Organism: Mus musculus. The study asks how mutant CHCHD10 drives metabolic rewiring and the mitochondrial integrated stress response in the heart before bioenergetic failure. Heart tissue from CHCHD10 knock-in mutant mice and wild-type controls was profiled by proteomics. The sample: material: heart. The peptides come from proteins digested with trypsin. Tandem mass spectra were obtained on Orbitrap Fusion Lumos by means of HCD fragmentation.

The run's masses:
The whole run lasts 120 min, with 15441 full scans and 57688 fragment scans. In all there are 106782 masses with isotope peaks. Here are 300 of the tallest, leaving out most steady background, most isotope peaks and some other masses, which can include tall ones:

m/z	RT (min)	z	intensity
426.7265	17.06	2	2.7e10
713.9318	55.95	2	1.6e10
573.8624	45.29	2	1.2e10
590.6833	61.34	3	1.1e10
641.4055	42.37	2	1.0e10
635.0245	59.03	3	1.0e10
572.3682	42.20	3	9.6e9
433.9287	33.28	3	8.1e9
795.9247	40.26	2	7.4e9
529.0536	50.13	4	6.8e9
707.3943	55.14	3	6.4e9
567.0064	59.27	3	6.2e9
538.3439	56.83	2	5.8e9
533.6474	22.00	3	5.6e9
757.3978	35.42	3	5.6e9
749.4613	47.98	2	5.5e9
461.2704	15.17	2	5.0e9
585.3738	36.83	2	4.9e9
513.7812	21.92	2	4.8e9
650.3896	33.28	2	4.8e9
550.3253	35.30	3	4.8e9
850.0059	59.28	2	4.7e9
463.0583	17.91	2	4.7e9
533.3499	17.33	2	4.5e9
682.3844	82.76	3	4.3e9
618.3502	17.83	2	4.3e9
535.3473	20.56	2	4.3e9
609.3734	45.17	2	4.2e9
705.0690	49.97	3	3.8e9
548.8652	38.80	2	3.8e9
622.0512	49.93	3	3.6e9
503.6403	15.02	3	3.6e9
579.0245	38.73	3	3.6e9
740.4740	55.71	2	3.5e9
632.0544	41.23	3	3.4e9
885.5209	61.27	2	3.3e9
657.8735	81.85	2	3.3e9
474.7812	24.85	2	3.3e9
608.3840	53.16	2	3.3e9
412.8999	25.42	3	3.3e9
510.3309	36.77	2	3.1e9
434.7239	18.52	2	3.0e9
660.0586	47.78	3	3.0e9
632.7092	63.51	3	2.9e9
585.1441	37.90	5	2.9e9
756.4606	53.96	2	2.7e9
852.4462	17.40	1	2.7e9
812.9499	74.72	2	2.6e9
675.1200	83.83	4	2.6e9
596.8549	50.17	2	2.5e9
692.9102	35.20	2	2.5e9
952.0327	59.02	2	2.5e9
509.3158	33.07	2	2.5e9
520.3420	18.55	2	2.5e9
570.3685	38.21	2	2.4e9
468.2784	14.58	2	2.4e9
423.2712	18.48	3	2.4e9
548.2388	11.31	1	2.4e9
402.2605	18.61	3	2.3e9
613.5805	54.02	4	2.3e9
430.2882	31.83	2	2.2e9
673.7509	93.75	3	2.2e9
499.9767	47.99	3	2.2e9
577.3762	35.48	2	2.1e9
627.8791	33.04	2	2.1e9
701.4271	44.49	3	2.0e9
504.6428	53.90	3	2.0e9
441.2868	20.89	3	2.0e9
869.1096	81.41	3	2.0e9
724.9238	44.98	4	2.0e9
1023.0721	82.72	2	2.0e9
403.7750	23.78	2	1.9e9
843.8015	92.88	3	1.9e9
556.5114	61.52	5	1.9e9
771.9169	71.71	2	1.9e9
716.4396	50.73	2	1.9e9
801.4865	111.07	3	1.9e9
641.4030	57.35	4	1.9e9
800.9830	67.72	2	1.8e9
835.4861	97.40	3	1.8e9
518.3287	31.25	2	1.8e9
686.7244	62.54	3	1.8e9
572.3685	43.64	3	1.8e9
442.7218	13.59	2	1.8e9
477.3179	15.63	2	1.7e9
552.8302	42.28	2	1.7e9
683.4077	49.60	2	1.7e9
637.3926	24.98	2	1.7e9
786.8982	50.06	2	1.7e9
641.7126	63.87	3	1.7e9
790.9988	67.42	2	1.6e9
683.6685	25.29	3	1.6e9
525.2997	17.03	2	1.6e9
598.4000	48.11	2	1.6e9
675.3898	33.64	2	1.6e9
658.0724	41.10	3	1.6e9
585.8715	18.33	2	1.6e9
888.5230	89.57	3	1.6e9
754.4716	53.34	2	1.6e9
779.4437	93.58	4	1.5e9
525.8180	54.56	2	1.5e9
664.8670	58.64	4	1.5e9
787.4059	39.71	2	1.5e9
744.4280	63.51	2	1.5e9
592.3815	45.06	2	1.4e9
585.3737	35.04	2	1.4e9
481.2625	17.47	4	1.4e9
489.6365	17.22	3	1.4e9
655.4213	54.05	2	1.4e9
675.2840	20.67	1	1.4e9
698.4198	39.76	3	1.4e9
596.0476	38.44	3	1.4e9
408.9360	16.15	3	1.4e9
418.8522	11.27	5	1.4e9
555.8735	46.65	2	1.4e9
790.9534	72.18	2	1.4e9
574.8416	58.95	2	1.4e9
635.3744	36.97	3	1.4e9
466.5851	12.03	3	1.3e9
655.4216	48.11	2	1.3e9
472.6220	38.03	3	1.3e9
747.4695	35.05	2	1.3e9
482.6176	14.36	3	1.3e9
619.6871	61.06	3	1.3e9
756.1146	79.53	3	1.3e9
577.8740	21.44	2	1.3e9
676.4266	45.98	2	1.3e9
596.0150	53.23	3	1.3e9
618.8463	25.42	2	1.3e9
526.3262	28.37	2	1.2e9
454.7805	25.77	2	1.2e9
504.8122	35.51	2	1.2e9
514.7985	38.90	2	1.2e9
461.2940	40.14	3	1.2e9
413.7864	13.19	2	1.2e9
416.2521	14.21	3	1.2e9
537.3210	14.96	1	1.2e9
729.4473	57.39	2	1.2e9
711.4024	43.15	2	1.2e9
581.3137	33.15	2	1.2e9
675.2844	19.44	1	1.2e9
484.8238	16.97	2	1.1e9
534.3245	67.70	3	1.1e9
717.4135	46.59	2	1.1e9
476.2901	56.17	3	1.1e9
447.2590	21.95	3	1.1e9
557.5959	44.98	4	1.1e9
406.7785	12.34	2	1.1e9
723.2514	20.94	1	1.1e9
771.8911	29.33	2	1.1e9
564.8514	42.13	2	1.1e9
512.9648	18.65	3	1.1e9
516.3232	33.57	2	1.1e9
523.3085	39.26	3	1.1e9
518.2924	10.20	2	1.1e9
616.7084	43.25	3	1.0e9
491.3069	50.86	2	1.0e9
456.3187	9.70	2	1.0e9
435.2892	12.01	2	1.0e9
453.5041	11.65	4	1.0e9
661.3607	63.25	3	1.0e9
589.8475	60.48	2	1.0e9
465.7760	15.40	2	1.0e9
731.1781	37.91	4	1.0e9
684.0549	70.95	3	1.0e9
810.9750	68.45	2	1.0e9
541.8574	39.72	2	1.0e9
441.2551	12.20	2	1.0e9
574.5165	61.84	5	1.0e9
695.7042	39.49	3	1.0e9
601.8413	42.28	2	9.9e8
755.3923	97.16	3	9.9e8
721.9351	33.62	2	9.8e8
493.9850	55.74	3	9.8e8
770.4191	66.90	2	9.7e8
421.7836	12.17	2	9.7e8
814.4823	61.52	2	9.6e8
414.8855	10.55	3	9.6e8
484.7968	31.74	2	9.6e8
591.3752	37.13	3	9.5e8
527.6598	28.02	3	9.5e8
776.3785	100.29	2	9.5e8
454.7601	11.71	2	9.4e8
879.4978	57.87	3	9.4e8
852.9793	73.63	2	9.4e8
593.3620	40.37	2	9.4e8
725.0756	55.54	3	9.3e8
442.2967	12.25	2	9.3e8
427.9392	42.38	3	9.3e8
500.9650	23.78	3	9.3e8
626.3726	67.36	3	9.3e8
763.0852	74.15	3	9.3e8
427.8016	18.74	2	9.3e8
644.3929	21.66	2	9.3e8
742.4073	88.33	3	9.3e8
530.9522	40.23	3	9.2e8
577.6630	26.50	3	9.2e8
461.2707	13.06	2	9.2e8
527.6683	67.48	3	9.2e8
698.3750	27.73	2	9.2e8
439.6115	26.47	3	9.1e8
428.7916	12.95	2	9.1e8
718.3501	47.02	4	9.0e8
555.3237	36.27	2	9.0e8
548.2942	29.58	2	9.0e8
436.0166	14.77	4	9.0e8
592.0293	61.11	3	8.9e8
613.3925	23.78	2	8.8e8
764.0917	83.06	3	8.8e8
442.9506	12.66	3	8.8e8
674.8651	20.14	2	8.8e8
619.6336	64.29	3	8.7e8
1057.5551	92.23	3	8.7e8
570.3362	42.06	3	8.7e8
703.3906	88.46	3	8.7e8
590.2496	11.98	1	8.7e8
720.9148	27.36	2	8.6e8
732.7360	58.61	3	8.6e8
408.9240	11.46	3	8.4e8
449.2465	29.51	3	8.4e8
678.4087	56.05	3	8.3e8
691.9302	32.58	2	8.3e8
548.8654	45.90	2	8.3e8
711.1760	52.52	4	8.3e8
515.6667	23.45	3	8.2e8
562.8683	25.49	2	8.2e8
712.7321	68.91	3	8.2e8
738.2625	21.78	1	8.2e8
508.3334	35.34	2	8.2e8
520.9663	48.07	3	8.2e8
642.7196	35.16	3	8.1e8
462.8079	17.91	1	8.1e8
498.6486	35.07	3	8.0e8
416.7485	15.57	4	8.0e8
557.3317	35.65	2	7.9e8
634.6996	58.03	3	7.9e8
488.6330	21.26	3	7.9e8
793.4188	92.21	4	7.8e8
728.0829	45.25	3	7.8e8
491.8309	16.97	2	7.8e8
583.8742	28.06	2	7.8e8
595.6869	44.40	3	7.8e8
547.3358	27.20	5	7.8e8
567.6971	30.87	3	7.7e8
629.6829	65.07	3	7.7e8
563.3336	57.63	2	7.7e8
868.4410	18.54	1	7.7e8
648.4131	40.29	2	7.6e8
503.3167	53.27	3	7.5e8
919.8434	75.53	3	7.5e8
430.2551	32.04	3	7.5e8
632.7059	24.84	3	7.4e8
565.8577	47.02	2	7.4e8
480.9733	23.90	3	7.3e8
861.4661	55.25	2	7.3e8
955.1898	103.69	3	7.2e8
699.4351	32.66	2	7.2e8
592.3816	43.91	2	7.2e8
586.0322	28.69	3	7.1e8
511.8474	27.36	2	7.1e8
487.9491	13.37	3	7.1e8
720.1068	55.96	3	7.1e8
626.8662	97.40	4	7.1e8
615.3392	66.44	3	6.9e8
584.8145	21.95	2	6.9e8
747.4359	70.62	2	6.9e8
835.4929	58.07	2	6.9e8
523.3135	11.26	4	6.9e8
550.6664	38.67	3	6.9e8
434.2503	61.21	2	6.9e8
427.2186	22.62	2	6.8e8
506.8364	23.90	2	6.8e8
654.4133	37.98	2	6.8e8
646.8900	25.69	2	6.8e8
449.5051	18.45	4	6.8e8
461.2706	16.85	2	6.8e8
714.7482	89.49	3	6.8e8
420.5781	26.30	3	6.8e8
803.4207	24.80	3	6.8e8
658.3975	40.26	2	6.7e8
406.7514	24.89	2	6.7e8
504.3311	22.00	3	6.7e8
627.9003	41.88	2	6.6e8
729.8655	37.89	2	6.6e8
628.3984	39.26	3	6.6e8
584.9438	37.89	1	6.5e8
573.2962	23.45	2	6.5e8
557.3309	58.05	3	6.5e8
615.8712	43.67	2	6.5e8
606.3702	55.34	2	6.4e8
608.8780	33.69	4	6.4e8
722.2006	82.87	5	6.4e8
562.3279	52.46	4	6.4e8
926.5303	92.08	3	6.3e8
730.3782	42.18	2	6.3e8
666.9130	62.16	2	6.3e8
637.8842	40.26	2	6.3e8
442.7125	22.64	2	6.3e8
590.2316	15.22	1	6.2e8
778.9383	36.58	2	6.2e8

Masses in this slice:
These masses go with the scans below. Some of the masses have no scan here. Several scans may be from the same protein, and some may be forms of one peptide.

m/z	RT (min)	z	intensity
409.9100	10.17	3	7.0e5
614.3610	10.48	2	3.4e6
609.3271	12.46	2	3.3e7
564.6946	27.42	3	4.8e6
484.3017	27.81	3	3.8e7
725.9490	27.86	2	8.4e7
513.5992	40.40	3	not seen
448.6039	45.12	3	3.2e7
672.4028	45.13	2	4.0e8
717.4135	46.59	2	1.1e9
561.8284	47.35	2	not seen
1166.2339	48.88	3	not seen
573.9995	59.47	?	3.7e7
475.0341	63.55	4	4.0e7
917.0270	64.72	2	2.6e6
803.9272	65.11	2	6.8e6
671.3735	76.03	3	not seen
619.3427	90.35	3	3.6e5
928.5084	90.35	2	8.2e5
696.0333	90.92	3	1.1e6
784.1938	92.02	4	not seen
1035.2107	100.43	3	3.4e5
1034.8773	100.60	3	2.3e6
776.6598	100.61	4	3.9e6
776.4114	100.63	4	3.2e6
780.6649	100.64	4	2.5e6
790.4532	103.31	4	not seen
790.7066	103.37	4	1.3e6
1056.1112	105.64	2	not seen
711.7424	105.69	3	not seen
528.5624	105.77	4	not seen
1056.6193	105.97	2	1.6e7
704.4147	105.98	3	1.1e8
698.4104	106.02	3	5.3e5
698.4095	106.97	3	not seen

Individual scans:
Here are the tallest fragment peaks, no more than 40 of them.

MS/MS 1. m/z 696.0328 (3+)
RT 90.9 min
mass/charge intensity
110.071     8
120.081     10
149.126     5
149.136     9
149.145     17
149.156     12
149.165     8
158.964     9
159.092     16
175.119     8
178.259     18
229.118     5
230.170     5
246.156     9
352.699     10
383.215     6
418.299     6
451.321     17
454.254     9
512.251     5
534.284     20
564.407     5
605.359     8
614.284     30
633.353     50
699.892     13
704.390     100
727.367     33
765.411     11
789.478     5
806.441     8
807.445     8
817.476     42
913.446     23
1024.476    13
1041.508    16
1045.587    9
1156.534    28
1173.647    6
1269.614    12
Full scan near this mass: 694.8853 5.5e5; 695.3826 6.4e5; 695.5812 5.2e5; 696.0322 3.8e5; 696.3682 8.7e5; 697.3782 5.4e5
Best hit: [TMTpro]-DGGVAIIDQWIC[Carbamidomethyl]AHAR [firm]
From: GDP-fucose protein O-fucosyltransferase 2 (Pofut2, Q8VHI3)
Fragment annotation: 175.119 y1+; 246.156 y2+; 383.215 y3+; 454.254 y4+; 614.284 y5+; 727.367 y6+; 913.446 y7+; 1041.508 y8+; 1156.534 y9+; 1269.614 y10+; 534.284 b3+; 633.353 b4+; 704.390 b5+; 817.476 b6+; 1045.587 b8+; 1173.647 b9+; 1024.476 y8-NH3+; 605.359 a4+; 789.478 a6+; 229.118 ID internal; 110.071 immonium H; 159.092 immonium W

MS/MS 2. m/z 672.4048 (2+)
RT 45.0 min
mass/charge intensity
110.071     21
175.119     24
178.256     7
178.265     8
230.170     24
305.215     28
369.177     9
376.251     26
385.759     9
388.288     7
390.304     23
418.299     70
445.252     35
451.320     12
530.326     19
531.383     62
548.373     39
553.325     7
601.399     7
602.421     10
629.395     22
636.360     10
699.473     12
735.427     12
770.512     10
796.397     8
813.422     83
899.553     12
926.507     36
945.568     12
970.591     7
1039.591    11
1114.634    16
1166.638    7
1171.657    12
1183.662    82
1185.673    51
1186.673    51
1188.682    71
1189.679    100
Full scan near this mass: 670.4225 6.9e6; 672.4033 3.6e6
Best hit: [TMTpro]-LLPAAEAQAR [firm]
From: Tripartite motif-containing protein 72 (Trim72, Q1XH17)
Fragment annotation: 175.119 y1+; 445.252 y4+; 813.422 y8+; 926.507 y9+; 418.299 b1+; 531.383 b2+; 699.473 b4+; 770.512 b5+; 899.553 b6+; 970.591 b7+; 796.397 y8-NH3+; 390.304 a1+; 369.177 PAAE internal; 305.215 intact tag

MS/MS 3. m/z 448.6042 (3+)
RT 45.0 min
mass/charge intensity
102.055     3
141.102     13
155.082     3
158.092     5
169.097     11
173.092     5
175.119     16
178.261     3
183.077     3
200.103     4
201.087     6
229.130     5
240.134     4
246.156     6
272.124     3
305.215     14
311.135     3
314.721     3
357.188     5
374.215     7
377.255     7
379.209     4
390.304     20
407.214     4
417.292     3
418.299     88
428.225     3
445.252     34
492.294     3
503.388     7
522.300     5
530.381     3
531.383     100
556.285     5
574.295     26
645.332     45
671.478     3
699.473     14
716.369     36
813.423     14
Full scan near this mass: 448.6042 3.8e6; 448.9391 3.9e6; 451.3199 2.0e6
The same neutral mass as scan 2, at another charge and at about the same time. The peaks in common include that scan's b1+, b2+, b4+, y1+, y4+ and y8+.
Best hit: [TMTpro]-LLPAAEAQAR [firm]
From: Tripartite motif-containing protein 72 (Trim72, Q1XH17)
Fragment annotation: 175.119 y1+; 246.156 y2+; 374.215 y3+; 445.252 y4+; 574.295 y5+; 645.332 y6+; 716.369 y7+; 813.423 y8+; 407.214 y8++; 418.299 b1+; 531.383 b2+; 699.473 b4+; 158.092 y1-NH3+; 229.130 y2-NH3+; 357.188 y3-NH3+; 428.225 y4-NH3+; 556.285 y5-H2O+; 390.304 a1+; 503.388 a2+; 671.478 a4+; 141.102 PA-CO internal; 169.097 PA internal; 173.092 AE-CO internal; 183.077 AE-H2O internal; 200.103 AQ internal; 201.087 AE internal; 240.134 PAA internal; 272.124 AAE internal; 102.055 immonium E; 305.215 intact tag

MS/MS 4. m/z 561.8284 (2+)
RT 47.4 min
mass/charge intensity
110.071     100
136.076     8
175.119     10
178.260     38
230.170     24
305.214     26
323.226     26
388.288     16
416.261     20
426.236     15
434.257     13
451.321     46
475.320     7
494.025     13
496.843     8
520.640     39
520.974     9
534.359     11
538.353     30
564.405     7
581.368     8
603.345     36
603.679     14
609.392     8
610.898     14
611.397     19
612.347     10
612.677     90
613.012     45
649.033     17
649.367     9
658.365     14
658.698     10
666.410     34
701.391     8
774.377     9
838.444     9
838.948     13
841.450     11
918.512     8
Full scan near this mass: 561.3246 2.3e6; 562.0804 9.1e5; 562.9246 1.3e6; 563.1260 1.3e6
Best hit: no confident match

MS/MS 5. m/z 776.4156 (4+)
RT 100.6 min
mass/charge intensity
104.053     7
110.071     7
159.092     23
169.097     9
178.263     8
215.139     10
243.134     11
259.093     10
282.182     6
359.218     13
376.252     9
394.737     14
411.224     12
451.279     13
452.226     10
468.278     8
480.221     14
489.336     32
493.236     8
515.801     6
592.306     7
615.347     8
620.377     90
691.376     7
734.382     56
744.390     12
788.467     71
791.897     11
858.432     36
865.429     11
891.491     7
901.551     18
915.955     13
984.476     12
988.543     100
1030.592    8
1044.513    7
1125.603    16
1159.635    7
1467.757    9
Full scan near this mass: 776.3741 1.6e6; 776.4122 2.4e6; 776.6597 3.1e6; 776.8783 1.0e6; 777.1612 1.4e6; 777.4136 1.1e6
Best hit: [TMTpro]-ALMPALEELTFDPSSAHPSLVVSSSGR [good]
From: Tripartite motif-containing protein 72 (Trim72, Q1XH17)
Fragment annotation: 493.236 y5+; 592.306 y6+; 691.376 y7+; 891.491 y9+; 988.543 y10+; 1125.603 y11+; 1467.757 y15+; 734.382 y15++; 791.897 y16++; 865.429 y17++; 915.955 y18++; 376.252 b1+; 489.336 b2+; 620.377 b3+; 788.467 b5+; 901.551 b6+; 1030.592 b7+; 1159.635 b8+; 169.097 PA internal; 215.139 LT internal; 243.134 LE internal; 259.093 EE internal; 282.182 PAL internal; 411.224 PALE internal; 480.221 PSSAH internal; 104.053 immonium M; 110.071 immonium H

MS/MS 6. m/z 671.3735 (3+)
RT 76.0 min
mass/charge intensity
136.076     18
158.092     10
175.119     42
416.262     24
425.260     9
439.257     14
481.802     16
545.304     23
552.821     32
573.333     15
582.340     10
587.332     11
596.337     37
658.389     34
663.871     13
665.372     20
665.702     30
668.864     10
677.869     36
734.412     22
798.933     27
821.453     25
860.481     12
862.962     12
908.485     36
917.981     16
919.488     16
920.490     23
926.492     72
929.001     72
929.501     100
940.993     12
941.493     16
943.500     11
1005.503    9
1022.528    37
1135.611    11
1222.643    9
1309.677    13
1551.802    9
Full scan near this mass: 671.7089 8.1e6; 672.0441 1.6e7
Best hit: [TMTpro]-RELSSLNSYLEQLR [firm]
From: Tripartite motif-containing protein 72 (Trim72, Q1XH17)
Fragment annotation: 175.119 y1+; 416.262 y3+; 545.304 y4+; 658.389 y5+; 821.453 y6+; 908.485 y7+; 1022.528 y8+; 1135.611 y9+; 1222.643 y10+; 1309.677 y11+; 1551.802 y13+; 439.257 b5++; 552.821 b7++; 596.337 b8++; 677.869 b9++; 734.412 b10++; 798.933 b11++; 862.962 b12++; 158.092 y1-NH3+; 1005.503 y8-NH3+; 573.333 b2-NH3+; 860.481 b5-NH3+; 587.332 b8-H2O++; 668.864 b9-H2O++; 665.372 precursor-H2O+++; 665.702 precursor-NH3+++; 136.076 immonium Y

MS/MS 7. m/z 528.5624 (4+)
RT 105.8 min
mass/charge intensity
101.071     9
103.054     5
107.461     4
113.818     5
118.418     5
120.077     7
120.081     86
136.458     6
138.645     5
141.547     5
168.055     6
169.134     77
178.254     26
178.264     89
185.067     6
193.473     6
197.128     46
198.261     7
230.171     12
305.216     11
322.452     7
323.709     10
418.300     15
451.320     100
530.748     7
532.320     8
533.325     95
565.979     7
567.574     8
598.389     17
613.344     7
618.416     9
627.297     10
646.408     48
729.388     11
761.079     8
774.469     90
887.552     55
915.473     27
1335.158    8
Best hit: [TMTpro]-LDIQLPVISDDFK[TMTpro] [firm]
From: Tripartite motif-containing protein 72 (Trim72, Q1XH17)
Fragment annotation: 451.320 y1+; 598.389 y2+; 915.473 y5+; 418.300 b1+; 533.325 b2+; 646.408 b3+; 774.469 b4+; 887.552 b5+; 618.416 a3+; 169.134 PV-CO internal; 197.128 PV internal; 627.297 PVISDD internal; 101.071 immonium Q; 120.081 immonium F; 305.216 intact tag

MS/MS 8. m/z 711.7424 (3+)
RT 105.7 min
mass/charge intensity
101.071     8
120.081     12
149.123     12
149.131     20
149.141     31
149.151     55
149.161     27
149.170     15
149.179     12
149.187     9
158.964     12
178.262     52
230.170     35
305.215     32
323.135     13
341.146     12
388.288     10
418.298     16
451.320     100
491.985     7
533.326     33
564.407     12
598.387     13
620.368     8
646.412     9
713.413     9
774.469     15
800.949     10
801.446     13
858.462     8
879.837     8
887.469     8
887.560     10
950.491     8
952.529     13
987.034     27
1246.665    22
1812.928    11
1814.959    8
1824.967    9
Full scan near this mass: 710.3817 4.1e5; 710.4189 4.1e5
Against scan 7, this peptide measures about 21.98 Da heavier. Recurring here: scan 7's b1+, b2+, b3+, b4+, b5+, y1+ and y2+.
Best hit: [TMTpro]-LDIQLPVISDDFK[TMTpro], carrying a sodium ion in place of a proton (+21.982 Da) at an undetermined site [good]
From: Tripartite motif-containing protein 72 (Trim72, Q1XH17)
Fragment annotation: 451.320 y1+; 598.387 y2+; 713.413 y3+; 1246.665 y8+; 800.949 y11++; 858.462 y12++; 418.298 b1+; 533.326 b2+; 646.412 b3+; 774.469 b4+; 887.560 b5+; 101.071 immonium Q; 120.081 immonium F; 305.215 intact tag; 801.446 y11++ M+1

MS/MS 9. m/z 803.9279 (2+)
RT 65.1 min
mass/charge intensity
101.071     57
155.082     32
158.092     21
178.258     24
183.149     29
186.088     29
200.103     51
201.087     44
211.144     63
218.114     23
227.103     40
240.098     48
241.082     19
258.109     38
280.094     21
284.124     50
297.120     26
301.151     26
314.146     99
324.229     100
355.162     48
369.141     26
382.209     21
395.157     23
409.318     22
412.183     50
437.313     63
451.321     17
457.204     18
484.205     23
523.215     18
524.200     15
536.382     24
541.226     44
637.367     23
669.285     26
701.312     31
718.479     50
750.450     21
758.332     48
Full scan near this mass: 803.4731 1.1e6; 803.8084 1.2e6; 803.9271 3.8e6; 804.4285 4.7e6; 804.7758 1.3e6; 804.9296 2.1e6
Best hit: NAQPLLLVGPEQEQA [firm]
From: Tripartite motif-containing protein 72 (Trim72, Q1XH17)
Fragment annotation: 218.114 y2+; 701.312 y6+; 758.332 y7+; 186.088 b2+; 314.146 b3+; 637.367 b6+; 750.450 b7+; 200.103 y2-H2O+; 201.087 y2-NH3+; 457.204 y4-H2O+; 297.120 b3-NH3+; 158.092 a2+; 284.124 GPE internal; 324.229 PLL internal; 355.162 PEQ internal; 412.183 GPEQ internal; 437.313 PLLL internal; 484.205 PEQE internal; 536.382 PLLLV internal; 101.071 immonium Q

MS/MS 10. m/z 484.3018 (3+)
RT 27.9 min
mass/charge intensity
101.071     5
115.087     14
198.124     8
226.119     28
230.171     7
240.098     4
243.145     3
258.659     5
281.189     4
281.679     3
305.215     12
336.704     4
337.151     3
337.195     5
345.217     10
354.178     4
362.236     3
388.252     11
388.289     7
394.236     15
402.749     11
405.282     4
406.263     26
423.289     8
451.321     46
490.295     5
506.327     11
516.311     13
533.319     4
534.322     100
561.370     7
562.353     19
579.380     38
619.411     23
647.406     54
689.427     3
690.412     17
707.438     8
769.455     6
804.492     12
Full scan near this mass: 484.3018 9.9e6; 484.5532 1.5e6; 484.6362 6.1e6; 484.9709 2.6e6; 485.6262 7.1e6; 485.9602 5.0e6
Best hit: [TMTpro]-TQLPQQK[TMTpro] [firm]
From: Tripartite motif-containing protein 72 (Trim72, Q1XH17)
Fragment annotation: 451.321 y1+; 579.380 y2+; 707.438 y3+; 804.492 y4+; 402.749 y4++; 406.263 b1+; 534.322 b2+; 647.406 b3+; 561.370 y2-H2O+; 562.353 y2-NH3+; 281.679 y2-NH3++; 689.427 y3-H2O+; 690.412 y3-NH3+; 394.236 y4-NH3++; 516.311 b2-H2O+; 506.327 a2+; 619.411 a3+; 198.124 PQ-CO internal; 226.119 PQ internal; 354.178 PQQ internal; 101.071 immonium Q; 305.215 intact tag

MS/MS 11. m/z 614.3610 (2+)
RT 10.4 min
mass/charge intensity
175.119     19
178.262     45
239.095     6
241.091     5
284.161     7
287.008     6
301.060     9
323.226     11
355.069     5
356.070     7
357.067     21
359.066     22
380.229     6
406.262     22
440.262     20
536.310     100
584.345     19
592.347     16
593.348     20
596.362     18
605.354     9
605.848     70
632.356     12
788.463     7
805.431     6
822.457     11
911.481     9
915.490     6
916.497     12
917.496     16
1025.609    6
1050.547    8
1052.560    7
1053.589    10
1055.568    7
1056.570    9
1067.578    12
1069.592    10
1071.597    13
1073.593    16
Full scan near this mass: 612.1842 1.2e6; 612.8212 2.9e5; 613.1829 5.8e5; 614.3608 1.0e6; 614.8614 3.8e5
Best hit: [TMTpro]-TPERPPAR [good]
From: Tripartite motif-containing protein 72 (Trim72, Q1XH17)
Fragment annotation: 175.119 y1+; 440.262 y4+; 596.362 y5+; 822.457 y7+; 406.262 b1+; 632.356 b3+; 788.463 b4+; 1053.589 b7+; 805.431 y7-NH3+; 1025.609 a7+; 605.354 precursor-H2O++; 605.848 precursor-NH3++

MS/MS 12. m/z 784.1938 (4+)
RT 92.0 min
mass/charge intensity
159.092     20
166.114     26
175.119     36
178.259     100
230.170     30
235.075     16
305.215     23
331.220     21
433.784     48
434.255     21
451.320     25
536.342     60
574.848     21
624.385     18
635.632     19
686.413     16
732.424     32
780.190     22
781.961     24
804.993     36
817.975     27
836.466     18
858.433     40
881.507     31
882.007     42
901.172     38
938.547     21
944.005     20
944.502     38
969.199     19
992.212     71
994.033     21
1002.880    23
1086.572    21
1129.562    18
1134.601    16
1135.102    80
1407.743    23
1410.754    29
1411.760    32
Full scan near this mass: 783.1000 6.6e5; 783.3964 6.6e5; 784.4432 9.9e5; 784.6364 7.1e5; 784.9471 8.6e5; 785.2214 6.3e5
Best hit: [TMTpro]-EK[TMTpro]PGQVSEVAQLISQTLEQERR [good]
From: a variant or close relative of Neurabin-2 (Ppp1r9b, Q6R891)
Fragment annotation: 175.119 y1+; 331.220 y2+; 166.114 y2++; 944.005 y16++; 1134.601 y20++; 434.255 b1+; 433.784 b2++; 574.848 b5++; 624.385 b6++; 732.424 b8++; 781.961 b9++; 881.507 b11++; 1129.562 y9-NH3+; 305.215 intact tag; 882.007 b11++ M+1; 944.502 y16++ M+1

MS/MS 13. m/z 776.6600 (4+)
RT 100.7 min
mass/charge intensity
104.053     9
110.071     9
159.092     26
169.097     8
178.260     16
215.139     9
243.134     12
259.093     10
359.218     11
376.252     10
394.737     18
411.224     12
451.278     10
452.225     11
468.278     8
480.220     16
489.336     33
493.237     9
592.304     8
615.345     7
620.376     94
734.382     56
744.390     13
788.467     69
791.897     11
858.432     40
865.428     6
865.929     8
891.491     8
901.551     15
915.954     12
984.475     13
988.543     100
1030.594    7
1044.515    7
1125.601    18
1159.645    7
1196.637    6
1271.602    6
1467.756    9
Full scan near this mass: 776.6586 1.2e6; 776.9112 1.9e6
Best hit: [TMTpro]-ALMPALEELTFDPSSAHPSLVVSSSGR with an M+1 precursor [firm]
From: Tripartite motif-containing protein 72 (Trim72, Q1XH17)
Fragment annotation: 493.237 y5+; 592.304 y6+; 891.491 y9+; 988.543 y10+; 1125.601 y11+; 1196.637 y12+; 1467.756 y15+; 734.382 y15++; 791.897 y16++; 865.428 y17++; 915.954 y18++; 376.252 b1+; 489.336 b2+; 620.376 b3+; 788.467 b5+; 901.551 b6+; 1030.594 b7+; 1159.645 b8+; 169.097 PA internal; 215.139 LT internal; 243.134 LE internal; 259.093 EE internal; 411.224 PALE internal; 480.220 PSSAH internal; 104.053 immonium M; 110.071 immonium H; 865.929 y17++ M+1

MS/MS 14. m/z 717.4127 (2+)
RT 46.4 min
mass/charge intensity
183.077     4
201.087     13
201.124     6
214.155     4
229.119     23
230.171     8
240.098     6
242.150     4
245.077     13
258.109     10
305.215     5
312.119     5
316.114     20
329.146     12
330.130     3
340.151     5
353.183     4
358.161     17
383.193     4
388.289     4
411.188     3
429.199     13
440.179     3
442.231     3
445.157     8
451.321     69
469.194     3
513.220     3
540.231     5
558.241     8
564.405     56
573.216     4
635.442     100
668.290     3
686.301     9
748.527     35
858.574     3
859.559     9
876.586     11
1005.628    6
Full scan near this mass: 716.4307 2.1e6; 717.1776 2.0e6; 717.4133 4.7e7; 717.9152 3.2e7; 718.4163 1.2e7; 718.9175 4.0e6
Best hit: [TMTpro]-DYDTALK[TMTpro] [fair]
From: N-alpha-acetyltransferase 16, NatA auxiliary subunit (Naa16, Q9DBB4) (or a close relative), if the peptide is right
Fragment annotation: 451.321 y1+; 564.405 y2+; 635.442 y3+; 305.215 intact tag

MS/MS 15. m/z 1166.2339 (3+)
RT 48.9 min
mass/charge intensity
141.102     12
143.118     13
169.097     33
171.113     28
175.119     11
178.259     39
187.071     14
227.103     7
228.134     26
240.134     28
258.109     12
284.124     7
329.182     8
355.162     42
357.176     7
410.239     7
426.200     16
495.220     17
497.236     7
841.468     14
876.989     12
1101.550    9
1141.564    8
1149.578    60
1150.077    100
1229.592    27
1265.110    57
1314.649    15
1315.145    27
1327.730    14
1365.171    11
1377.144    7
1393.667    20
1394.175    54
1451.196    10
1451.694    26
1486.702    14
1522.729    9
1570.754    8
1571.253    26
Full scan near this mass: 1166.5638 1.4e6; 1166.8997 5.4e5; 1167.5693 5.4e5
Best hit: VAGEPAADGTVAC[Carbamidomethyl]PC[Carbamidomethyl]C[Carbamidomethyl]QAPTRPQALSTNLQLSR [good]
From: Tripartite motif-containing protein 72 (Trim72, Q1XH17)
Fragment annotation: 175.119 y1+; 1327.730 y12+; 841.468 y15++; 876.989 y16++; 1149.578 y20++; 1229.592 y21++; 1265.110 y22++; 1314.649 y23++; 1365.171 y24++; 1393.667 y25++; 1451.196 y26++; 1486.702 y27++; 1570.754 y29++; 171.113 b2+; 228.134 b3+; 357.176 b4+; 143.118 a2+; 329.182 a4+; 141.102 PA-CO internal; 169.097 PA internal; 187.071 GE internal; 227.103 EP internal; 240.134 PAA internal; 258.109 AGE internal; 284.124 GEP internal; 355.162 AGEP internal; 410.239 PQAL internal; 1150.077 y20++ M+1; 1315.145 y23++ M+1; 1394.175 y25++ M+1; 1451.694 y26++ M+1; 1571.253 y29++ M+1

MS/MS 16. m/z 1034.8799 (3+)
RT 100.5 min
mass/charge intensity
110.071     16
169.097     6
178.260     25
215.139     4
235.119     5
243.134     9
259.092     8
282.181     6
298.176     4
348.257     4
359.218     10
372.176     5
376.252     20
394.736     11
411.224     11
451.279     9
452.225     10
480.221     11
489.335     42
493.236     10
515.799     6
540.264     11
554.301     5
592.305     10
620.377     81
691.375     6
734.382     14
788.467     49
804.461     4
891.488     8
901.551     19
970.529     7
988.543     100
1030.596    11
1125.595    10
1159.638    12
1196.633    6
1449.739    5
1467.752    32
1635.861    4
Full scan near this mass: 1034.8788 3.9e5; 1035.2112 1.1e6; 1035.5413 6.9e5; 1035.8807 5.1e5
Same neutral mass as scan 5, at another charge and at about the same time. Shared peaks include that scan's y5+, y6+, y7+, y9+, y10+, y11+, y15+ and y15++.
Best hit: [TMTpro]-ALMPALEELTFDPSSAHPSLVVSSSGR [firm]
From: Tripartite motif-containing protein 72 (Trim72, Q1XH17)
Fragment annotation: 493.236 y5+; 592.305 y6+; 691.375 y7+; 804.461 y8+; 891.488 y9+; 988.543 y10+; 1125.595 y11+; 1196.633 y12+; 1467.752 y15+; 734.382 y15++; 376.252 b1+; 489.335 b2+; 620.377 b3+; 788.467 b5+; 901.551 b6+; 1030.596 b7+; 1159.638 b8+; 1635.861 b12+; 970.529 y10-H2O+; 554.301 y11-H2O++; 1449.739 y15-H2O+; 348.257 a1+; 169.097 PA internal; 215.139 LT internal; 235.119 HP internal; 243.134 LE internal; 259.092 EE internal; 282.181 PAL internal; 298.176 PSL internal; 372.176 LEE internal; 411.224 PALE internal; 480.221 PSSAH internal; 540.264 PALEE internal; 110.071 immonium H

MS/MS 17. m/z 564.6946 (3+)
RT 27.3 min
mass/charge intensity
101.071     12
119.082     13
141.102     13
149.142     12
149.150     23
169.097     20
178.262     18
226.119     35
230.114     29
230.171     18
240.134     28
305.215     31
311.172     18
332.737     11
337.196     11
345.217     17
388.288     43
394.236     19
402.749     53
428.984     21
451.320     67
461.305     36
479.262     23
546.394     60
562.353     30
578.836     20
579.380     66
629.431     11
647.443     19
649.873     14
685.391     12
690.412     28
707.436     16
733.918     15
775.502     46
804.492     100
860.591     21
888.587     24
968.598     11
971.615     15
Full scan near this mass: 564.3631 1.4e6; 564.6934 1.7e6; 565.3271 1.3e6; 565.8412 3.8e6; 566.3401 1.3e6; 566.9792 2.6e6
Relative to scan 10, this peptide measures about 241.18 Da heavier. Shared peaks include that scan's y1+, y2+, y3+, y4+ and y4++. Shifted by that mass: scan 10's b1+ to 647.443 (b3+ here), b2+ to 775.502 (b4+ here), b3+ to 888.587 (b5+ here).
Best hit: LK[TMTpro]TQLPQQK[TMTpro] [firm]
From: Tripartite motif-containing protein 72 (Trim72, Q1XH17)
Fragment annotation: 451.320 y1+; 579.380 y2+; 707.436 y3+; 804.492 y4+; 402.749 y4++; 546.394 b2+; 647.443 b3+; 775.502 b4+; 888.587 b5+; 562.353 y2-NH3+; 690.412 y3-NH3+; 394.236 y4-NH3++; 629.431 b3-H2O+; 860.591 a5+; 226.119 PQ internal; 230.114 TQ internal; 101.071 immonium Q; 305.215 intact tag

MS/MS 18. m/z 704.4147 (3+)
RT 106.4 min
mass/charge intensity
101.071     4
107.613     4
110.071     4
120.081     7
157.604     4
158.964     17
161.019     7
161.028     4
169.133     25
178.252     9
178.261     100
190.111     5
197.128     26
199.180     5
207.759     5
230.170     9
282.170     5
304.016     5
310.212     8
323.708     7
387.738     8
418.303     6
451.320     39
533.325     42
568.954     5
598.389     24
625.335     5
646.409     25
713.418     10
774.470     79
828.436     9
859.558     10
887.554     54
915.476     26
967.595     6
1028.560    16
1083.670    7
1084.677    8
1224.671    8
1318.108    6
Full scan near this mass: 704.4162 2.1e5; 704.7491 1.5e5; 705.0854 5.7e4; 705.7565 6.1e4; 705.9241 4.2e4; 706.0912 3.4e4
Same neutral mass as scan 7, at another charge. Shared peaks include scan 7's b1+, b2+, b3+, b4+, b5+, y1+, y2+ and y5+.
Best hit: [TMTpro]-LDIQLPVISDDFK[TMTpro] [firm]
From: Tripartite motif-containing protein 72 (Trim72, Q1XH17)
Fragment annotation: 451.320 y1+; 598.389 y2+; 713.418 y3+; 828.436 y4+; 915.476 y5+; 1028.560 y6+; 1224.671 y8+; 418.303 b1+; 533.325 b2+; 646.409 b3+; 774.470 b4+; 887.554 b5+; 1083.670 b7+; 859.558 a5+; 169.133 PV-CO internal; 197.128 PV internal; 310.212 LPV internal; 101.071 immonium Q; 120.081 immonium F; 1084.677 b7+ M+1

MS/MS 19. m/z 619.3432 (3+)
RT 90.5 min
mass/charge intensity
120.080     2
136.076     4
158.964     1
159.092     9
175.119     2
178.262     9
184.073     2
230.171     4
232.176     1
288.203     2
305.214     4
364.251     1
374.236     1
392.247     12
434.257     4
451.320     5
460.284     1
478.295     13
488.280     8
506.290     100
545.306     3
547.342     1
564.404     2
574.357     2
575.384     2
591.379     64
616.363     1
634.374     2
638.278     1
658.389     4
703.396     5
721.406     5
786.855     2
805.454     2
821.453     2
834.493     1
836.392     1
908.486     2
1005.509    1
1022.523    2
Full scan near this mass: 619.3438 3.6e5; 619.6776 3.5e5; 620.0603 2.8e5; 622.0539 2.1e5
Against scan 6, the neutral mass is about 156.09 Da lighter. Recurring here: scan 6's y1+, y4+, y5+, y6+, y7+ and y8+.
Best hit: [TMTpro]-ELSSLNSYLEQLR [good]
From: Tripartite motif-containing protein 72 (Trim72, Q1XH17)
Fragment annotation: 175.119 y1+; 288.203 y2+; 545.306 y4+; 658.389 y5+; 821.453 y6+; 908.486 y7+; 1022.523 y8+; 434.257 b1+; 547.342 b2+; 634.374 b3+; 721.406 b4+; 834.493 b5+; 1005.509 y8-NH3+; 616.363 b3-H2O+; 703.396 b4-H2O+; 136.076 immonium Y; 305.214 intact tag

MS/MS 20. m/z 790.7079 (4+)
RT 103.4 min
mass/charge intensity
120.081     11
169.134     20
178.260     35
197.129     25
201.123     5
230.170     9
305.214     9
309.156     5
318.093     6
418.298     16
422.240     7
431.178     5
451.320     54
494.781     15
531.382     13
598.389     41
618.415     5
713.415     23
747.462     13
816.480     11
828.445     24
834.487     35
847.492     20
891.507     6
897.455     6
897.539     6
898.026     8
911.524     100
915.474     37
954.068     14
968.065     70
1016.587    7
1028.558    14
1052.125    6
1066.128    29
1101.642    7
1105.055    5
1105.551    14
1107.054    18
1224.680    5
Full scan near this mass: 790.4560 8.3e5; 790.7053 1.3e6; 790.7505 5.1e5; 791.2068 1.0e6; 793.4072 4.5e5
Best hit: [TMTpro]-ILSESPPPARLDIQLPVISDDFK[TMTpro] with an M+1 precursor [firm]
From: Tripartite motif-containing protein 72 (Trim72, Q1XH17)
Fragment annotation: 451.320 y1+; 598.389 y2+; 713.415 y3+; 828.445 y4+; 915.474 y5+; 1028.558 y6+; 1224.680 y8+; 418.298 b1+; 531.382 b2+; 618.415 b3+; 747.462 b4+; 834.487 b5+; 847.492 b13++; 911.524 b14++; 968.065 b15++; 1016.587 b16++; 1066.128 b17++; 816.480 b5-H2O+; 169.134 PV-CO internal; 197.129 PV internal; 201.123 LS internal; 318.093 SDD internal; 431.178 ISDD internal; 120.081 immonium F; 305.214 intact tag

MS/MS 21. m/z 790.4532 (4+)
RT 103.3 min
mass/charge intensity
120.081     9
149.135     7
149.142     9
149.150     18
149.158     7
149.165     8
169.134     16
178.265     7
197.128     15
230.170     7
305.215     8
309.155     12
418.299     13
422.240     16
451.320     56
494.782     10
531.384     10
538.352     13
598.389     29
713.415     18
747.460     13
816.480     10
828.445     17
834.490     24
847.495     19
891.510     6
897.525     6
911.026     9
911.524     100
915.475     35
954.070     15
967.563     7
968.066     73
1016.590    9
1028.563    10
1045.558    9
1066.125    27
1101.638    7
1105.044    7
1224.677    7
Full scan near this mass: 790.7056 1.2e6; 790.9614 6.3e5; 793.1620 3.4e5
Compared with scan 18, this peptide measures about 1047.56 Da heavier. The peaks in common include that scan's b1+, y1+, y2+, y3+, y4+, y5+, y6+ and y8+.
Best hit: [TMTpro]-ILSESPPPARLDIQLPVISDDFK[TMTpro] [firm]
From: Tripartite motif-containing protein 72 (Trim72, Q1XH17)
Fragment annotation: 451.320 y1+; 598.389 y2+; 713.415 y3+; 828.445 y4+; 915.475 y5+; 1028.563 y6+; 1224.677 y8+; 418.299 b1+; 531.384 b2+; 747.460 b4+; 834.490 b5+; 847.495 b13++; 911.524 b14++; 968.066 b15++; 1016.590 b16++; 1066.125 b17++; 816.480 b5-H2O+; 169.134 PV-CO internal; 197.128 PV internal; 120.081 immonium F; 305.215 intact tag

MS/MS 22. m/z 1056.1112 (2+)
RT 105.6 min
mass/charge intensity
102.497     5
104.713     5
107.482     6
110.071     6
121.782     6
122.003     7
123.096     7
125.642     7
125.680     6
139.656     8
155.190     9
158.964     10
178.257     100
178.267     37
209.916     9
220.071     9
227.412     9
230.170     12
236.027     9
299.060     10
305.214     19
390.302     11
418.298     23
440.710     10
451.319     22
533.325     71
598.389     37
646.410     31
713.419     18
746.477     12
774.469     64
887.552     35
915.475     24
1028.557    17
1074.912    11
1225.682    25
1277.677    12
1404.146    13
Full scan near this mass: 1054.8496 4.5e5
The same neutral mass as scan 7, at another charge and at about the same time. Shared peaks include scan 7's b1+, b2+, b3+, b4+, b5+, y1+, y2+ and y5+.
Best hit: [TMTpro]-LDIQLPVISDDFK[TMTpro] [good]
From: Tripartite motif-containing protein 72 (Trim72, Q1XH17)
Fragment annotation: 451.319 y1+; 598.389 y2+; 713.419 y3+; 915.475 y5+; 1028.557 y6+; 418.298 b1+; 533.325 b2+; 646.410 b3+; 774.469 b4+; 887.552 b5+; 390.302 a1+; 746.477 a4+; 305.214 intact tag

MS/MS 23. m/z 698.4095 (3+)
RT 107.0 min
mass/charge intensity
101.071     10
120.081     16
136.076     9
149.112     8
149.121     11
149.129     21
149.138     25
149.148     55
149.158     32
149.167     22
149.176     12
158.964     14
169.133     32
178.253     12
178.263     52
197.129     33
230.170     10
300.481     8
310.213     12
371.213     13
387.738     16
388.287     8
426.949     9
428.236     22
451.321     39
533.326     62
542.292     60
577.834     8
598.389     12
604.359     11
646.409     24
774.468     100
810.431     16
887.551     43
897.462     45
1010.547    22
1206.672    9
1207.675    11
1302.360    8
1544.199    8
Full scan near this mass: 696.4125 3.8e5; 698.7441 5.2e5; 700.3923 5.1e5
Best hit: [TMTpro]-LDIQLPVISD[Dehydrated]DFK[TMTpro] [tentative]; else [TMTpro]-LDIQLPVISDD[Dehydrated]FK[TMTpro] [tentative]
The peaks do not settle the modification site.
From: Tripartite motif-containing protein 72 (Trim72, Q1XH17)
Fragment annotation, assuming the first: 451.321 y1+; 598.389 y2+; 810.431 y4+; 897.462 y5+; 1010.547 y6+; 1206.672 y8+; 533.326 b2+; 646.409 b3+; 774.468 b4+; 887.551 b5+; 169.133 PV-CO internal; 197.129 PV internal; 310.213 LPV internal; 101.071 immonium Q; 120.081 immonium F; 1207.675 y8+ M+1

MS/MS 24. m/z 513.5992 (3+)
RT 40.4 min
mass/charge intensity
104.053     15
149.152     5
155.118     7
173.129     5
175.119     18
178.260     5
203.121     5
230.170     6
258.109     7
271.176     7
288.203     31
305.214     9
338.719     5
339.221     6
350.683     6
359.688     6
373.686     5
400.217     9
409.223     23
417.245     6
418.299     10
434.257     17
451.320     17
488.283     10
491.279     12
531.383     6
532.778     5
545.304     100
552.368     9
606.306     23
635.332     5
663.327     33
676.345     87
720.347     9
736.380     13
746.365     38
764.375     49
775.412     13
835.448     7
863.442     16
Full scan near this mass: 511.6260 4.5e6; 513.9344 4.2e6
Best hit: not identified

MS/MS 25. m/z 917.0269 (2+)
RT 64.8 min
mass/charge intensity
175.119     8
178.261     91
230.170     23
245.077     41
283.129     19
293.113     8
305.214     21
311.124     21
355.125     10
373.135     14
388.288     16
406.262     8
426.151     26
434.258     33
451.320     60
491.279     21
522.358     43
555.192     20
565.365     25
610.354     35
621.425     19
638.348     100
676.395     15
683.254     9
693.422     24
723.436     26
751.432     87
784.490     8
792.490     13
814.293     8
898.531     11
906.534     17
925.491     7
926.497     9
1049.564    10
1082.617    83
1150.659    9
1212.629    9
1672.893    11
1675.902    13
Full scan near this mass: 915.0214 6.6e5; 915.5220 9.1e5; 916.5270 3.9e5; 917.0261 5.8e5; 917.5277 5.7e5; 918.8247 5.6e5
Best hit: [TMTpro]-EGFIPSNYVAK[TMTpro] [firm]
From: Tyrosine-protein kinase Lyn (Lyn, P25911)
Fragment annotation: 451.320 y1+; 522.358 y2+; 621.425 y3+; 784.490 y4+; 898.531 y5+; 1082.617 y7+; 434.258 b1+; 491.279 b2+; 638.348 b3+; 751.432 b4+; 1049.564 b7+; 1212.629 b8+; 406.262 a1+; 610.354 a3+; 723.436 a4+; 305.214 intact tag

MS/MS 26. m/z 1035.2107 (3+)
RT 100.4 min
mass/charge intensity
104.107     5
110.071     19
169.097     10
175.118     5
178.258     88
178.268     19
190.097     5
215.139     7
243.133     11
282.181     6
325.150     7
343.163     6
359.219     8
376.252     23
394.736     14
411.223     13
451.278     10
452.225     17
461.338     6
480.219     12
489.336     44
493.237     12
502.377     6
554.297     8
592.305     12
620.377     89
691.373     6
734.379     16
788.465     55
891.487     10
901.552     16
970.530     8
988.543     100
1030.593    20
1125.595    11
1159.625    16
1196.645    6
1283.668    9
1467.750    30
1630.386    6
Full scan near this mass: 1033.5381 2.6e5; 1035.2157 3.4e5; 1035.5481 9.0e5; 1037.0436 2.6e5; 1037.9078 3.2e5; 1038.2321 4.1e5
Best hit: [TMTpro]-ALMPALEELTFDPSSAHPSLVVSSSGR with an M+1 precursor [firm]
From: Tripartite motif-containing protein 72 (Trim72, Q1XH17)
Fragment annotation: 175.118 y1+; 493.237 y5+; 592.305 y6+; 691.373 y7+; 891.487 y9+; 988.543 y10+; 1125.595 y11+; 1196.645 y12+; 1283.668 y13+; 1467.750 y15+; 734.379 y15++; 376.252 b1+; 489.336 b2+; 620.377 b3+; 788.465 b5+; 901.552 b6+; 1030.593 b7+; 1159.625 b8+; 970.530 y10-H2O+; 554.297 y11-H2O++; 461.338 a2+; 169.097 PA internal; 215.139 LT internal; 243.133 LE internal; 282.181 PAL internal; 343.163 PSSA internal; 411.223 PALE internal; 480.219 PSSAH internal; 110.071 immonium H

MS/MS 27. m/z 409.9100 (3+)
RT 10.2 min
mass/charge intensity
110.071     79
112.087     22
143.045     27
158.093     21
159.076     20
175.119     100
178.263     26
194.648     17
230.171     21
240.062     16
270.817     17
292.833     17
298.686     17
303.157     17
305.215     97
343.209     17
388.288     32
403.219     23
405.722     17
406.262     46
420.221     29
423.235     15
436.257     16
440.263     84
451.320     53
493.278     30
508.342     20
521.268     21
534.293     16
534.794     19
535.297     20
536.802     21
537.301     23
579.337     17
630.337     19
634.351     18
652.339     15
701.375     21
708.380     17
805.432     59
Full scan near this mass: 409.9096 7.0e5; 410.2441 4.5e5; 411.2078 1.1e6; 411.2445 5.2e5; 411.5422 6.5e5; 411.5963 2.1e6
Same neutral mass as scan 11, in a different charge state and at about the same time. Recurring here: that scan's b1+, y1+ and y4+.
Best hit: [TMTpro]-TPERPPAR [firm]
From: Tripartite motif-containing protein 72 (Trim72, Q1XH17)
Fragment annotation: 175.119 y1+; 343.209 y3+; 440.263 y4+; 298.686 y5++; 406.262 b1+; 158.093 y1-NH3+; 423.235 y4-NH3+; 579.337 y5-NH3+; 708.380 y6-NH3+; 805.432 y7-NH3+; 403.219 y7-NH3++; 112.087 immonium R-NH3; 305.215 intact tag

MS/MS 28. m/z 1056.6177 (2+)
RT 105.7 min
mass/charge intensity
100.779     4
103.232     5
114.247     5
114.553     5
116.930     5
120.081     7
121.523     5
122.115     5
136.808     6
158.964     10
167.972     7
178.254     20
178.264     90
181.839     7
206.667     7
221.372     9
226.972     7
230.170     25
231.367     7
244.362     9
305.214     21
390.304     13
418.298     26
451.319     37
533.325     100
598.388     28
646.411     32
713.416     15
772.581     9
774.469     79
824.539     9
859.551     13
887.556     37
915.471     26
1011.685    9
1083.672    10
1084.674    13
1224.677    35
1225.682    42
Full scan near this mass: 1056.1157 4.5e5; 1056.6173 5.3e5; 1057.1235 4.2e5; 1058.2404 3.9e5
Best hit: [TMTpro]-LDIQLPVISDDFK[TMTpro] with an M+1 precursor [firm]
From: Tripartite motif-containing protein 72 (Trim72, Q1XH17)
Fragment annotation: 451.319 y1+; 598.388 y2+; 713.416 y3+; 915.471 y5+; 1224.677 y8+; 418.298 b1+; 533.325 b2+; 646.411 b3+; 774.469 b4+; 887.556 b5+; 1083.672 b7+; 390.304 a1+; 120.081 immonium F; 305.214 intact tag; 1084.674 b7+ M+1; 1225.682 y8+ M+1

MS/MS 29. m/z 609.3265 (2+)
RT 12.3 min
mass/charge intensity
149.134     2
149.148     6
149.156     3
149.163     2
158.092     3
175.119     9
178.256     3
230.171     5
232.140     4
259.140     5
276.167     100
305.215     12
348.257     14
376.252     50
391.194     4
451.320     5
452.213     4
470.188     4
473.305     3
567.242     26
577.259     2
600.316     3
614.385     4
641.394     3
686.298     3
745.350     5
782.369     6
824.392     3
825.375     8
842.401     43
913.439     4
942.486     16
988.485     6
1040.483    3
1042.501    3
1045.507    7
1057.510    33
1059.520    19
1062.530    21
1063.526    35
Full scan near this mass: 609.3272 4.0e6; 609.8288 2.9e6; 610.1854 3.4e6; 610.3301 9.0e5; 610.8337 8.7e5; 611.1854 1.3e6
Best hit: [TMTpro]-APPAGEDTR [firm]
From: Tripartite motif-containing protein 72 (Trim72, Q1XH17)
Fragment annotation: 175.119 y1+; 276.167 y2+; 391.194 y3+; 577.259 y5+; 745.350 y7+; 842.401 y8+; 376.252 b1+; 473.305 b2+; 641.394 b4+; 942.486 b7+; 158.092 y1-NH3+; 259.140 y2-NH3+; 824.392 y8-H2O+; 825.375 y8-NH3+; 348.257 a1+; 600.316 precursor-H2O++; 452.213 PPAGE internal; 470.188 PAGED internal; 567.242 PPAGED internal; 305.215 intact tag

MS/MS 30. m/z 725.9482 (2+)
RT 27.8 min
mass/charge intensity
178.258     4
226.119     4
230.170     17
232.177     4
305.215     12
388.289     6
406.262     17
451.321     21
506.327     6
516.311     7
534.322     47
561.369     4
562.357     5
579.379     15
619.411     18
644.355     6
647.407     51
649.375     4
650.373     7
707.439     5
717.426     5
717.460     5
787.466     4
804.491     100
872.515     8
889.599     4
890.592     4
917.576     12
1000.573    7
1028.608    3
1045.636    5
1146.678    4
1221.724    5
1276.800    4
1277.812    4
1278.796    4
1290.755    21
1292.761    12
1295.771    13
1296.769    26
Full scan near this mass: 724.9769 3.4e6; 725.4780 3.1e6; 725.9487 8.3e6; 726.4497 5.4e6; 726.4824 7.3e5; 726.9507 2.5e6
Same neutral mass as scan 10, at another charge and at about the same time. The peaks in common include that scan's b1+, b2+, b3+, y1+, y2+, y3+ and y4+.
Best hit: [TMTpro]-TQLPQQK[TMTpro] [firm]
From: Tripartite motif-containing protein 72 (Trim72, Q1XH17)
Fragment annotation: 451.321 y1+; 579.379 y2+; 707.439 y3+; 804.491 y4+; 917.576 y5+; 1045.636 y6+; 406.262 b1+; 534.322 b2+; 647.407 b3+; 872.515 b5+; 1000.573 b6+; 561.369 y2-H2O+; 562.357 y2-NH3+; 787.466 y4-NH3+; 1028.608 y6-NH3+; 516.311 b2-H2O+; 506.327 a2+; 619.411 a3+; 226.119 PQ internal; 305.215 intact tag

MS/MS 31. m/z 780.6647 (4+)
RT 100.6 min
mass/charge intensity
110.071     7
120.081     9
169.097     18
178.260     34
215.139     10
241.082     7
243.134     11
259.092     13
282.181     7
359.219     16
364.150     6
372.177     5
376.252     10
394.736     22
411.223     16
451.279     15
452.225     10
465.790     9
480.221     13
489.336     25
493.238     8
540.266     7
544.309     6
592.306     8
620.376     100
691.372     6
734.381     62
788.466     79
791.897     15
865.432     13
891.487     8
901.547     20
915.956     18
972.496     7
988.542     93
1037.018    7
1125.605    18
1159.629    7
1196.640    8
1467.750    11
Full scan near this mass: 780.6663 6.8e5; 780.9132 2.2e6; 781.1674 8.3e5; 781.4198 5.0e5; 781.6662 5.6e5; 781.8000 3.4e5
Best hit: [TMTpro]-ALMP[Oxidation]ALEELTFDPSSAHPSLVVSSSGR with an M+1 precursor [tentative]; else [TMTpro]-ALMPALEELTFDP[Oxidation]SSAHPSLVVSSSGR with an M+1 precursor [tentative]
The peaks do not settle the modification site.
From: Tripartite motif-containing protein 72 (Trim72, Q1XH17)
Fragment annotation, assuming the first: 493.238 y5+; 592.306 y6+; 691.372 y7+; 891.487 y9+; 988.542 y10+; 1125.605 y11+; 1196.640 y12+; 1467.750 y15+; 734.381 y15++; 791.897 y16++; 865.432 y17++; 915.956 y18++; 972.496 y19++; 1037.018 y20++; 376.252 b1+; 489.336 b2+; 620.376 b3+; 215.139 LT internal; 241.082 EE-H2O internal; 243.134 LE internal; 259.092 EE internal; 364.150 TFD internal; 372.177 LEE internal; 480.221 PSSAH internal; 110.071 immonium H; 120.081 immonium F

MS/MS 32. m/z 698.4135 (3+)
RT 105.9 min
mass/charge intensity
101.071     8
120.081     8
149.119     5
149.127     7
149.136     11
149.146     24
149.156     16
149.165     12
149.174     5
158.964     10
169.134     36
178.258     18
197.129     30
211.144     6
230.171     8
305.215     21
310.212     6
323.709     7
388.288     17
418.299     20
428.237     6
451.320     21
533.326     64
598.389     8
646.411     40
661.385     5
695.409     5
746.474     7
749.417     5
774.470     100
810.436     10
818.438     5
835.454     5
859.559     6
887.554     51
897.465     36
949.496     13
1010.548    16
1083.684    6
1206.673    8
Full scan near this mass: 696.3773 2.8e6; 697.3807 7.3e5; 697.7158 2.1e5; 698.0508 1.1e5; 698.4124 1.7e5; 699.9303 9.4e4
Against scan 22, the neutral mass is about 17.99 Da lighter. Recurring here: scan 22's b1+, b2+, b3+, b4+, b5+, y1+ and y2+. Shifted by that mass: that scan's y6+ to 1010.548.
Best hit: [TMTpro]-LDIQLPVISDD[Dehydrated]FK[TMTpro] [fair]; else [TMTpro]-LDIQLPVISD[Dehydrated]DFK[TMTpro] [speculative]
The peaks do not settle the modification site.
From: Tripartite motif-containing protein 72 (Trim72, Q1XH17)
Fragment annotation, assuming the first: 451.320 y1+; 598.389 y2+; 695.409 y3+; 810.436 y4+; 897.465 y5+; 1010.548 y6+; 1206.673 y8+; 418.299 b1+; 533.326 b2+; 646.411 b3+; 774.470 b4+; 887.554 b5+; 1083.684 b7+; 746.474 a4+; 859.559 a5+; 169.134 PV-CO internal; 197.129 PV internal; 211.144 LP internal; 310.212 LPV internal; 101.071 immonium Q; 120.081 immonium F; 305.215 intact tag

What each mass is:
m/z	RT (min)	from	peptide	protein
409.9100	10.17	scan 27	[TMTpro]-TPERPPAR	Trim72
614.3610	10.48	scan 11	[TMTpro]-TPERPPAR	Trim72
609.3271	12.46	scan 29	[TMTpro]-APPAGEDTR	Trim72
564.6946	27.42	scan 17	LK[TMTpro]TQLPQQK[TMTpro]	Trim72
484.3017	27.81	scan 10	[TMTpro]-TQLPQQK[TMTpro]	Trim72
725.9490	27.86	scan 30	[TMTpro]-TQLPQQK[TMTpro]	Trim72
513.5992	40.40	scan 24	not assigned	-
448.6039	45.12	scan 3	[TMTpro]-LLPAAEAQAR	Trim72
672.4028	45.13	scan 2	[TMTpro]-LLPAAEAQAR	Trim72
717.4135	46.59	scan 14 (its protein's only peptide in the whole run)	[TMTpro]-DYDTALK[TMTpro] (uncertain)	Naa16 (or a close relative), if the peptide is right (rests on one peptide)
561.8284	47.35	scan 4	not assigned	-
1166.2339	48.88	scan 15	VAGEPAADGTVAC[Carbamidomethyl]PC[Carbamidomethyl]C[Carbamidomethyl]QAPTRPQALSTNLQLSR	Trim72
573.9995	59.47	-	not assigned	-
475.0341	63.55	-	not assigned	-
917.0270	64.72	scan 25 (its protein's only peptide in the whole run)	[TMTpro]-EGFIPSNYVAK[TMTpro]	Lyn (rests on one peptide)
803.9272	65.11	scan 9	NAQPLLLVGPEQEQA	Trim72
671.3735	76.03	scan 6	[TMTpro]-RELSSLNSYLEQLR	Trim72
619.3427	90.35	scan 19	[TMTpro]-ELSSLNSYLEQLR	Trim72
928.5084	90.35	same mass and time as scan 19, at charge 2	[TMTpro]-ELSSLNSYLEQLR	Trim72
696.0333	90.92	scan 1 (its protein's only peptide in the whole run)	[TMTpro]-DGGVAIIDQWIC[Carbamidomethyl]AHAR	Pofut2 (rests on one peptide)
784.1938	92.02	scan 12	[TMTpro]-EK[TMTpro]PGQVSEVAQLISQTLEQERR	a variant or close relative of Ppp1r9b
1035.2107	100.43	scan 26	[TMTpro]-ALMPALEELTFDPSSAHPSLVVSSSGR with an M+1 precursor	Trim72
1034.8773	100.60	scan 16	[TMTpro]-ALMPALEELTFDPSSAHPSLVVSSSGR	Trim72
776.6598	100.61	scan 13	[TMTpro]-ALMPALEELTFDPSSAHPSLVVSSSGR with an M+1 precursor	Trim72
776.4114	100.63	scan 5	[TMTpro]-ALMPALEELTFDPSSAHPSLVVSSSGR	Trim72
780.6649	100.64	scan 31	[TMTpro]-ALMP[Oxidation]ALEELTFDPSSAHPSLVVSSSGR with an M+1 precursor (site uncertain)	Trim72
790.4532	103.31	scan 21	[TMTpro]-ILSESPPPARLDIQLPVISDDFK[TMTpro]	Trim72
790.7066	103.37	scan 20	[TMTpro]-ILSESPPPARLDIQLPVISDDFK[TMTpro] with an M+1 precursor	Trim72
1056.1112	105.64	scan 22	[TMTpro]-LDIQLPVISDDFK[TMTpro]	Trim72
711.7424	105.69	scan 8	[TMTpro]-LDIQLPVISDDFK[TMTpro] + a sodium ion in place of a proton (+21.982 Da) (site open)	Trim72
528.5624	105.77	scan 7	[TMTpro]-LDIQLPVISDDFK[TMTpro]	Trim72
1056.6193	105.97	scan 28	[TMTpro]-LDIQLPVISDDFK[TMTpro] with an M+1 precursor	Trim72
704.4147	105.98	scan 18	[TMTpro]-LDIQLPVISDDFK[TMTpro]	Trim72
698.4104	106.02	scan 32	[TMTpro]-LDIQLPVISDD[Dehydrated]FK[TMTpro] (site uncertain)	Trim72
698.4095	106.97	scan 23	[TMTpro]-LDIQLPVISD[Dehydrated]DFK[TMTpro] (site uncertain)	Trim72

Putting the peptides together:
- Scans 2, 3, 5, 6, 7, 8, 9, 10, 11, 13, 15, 16, 17, 18, 19, 20, 21, 22, 23, 26, 27, 28, 29, 30, 31 and 32: 12 peptides of Tripartite motif-containing protein 72 (Trim72, Q1XH17). These scans cover residues 41-73, 119-137, 207-220, 251-273, 283-309, 318-326, 405-412 and 463-477 of its 477 residues.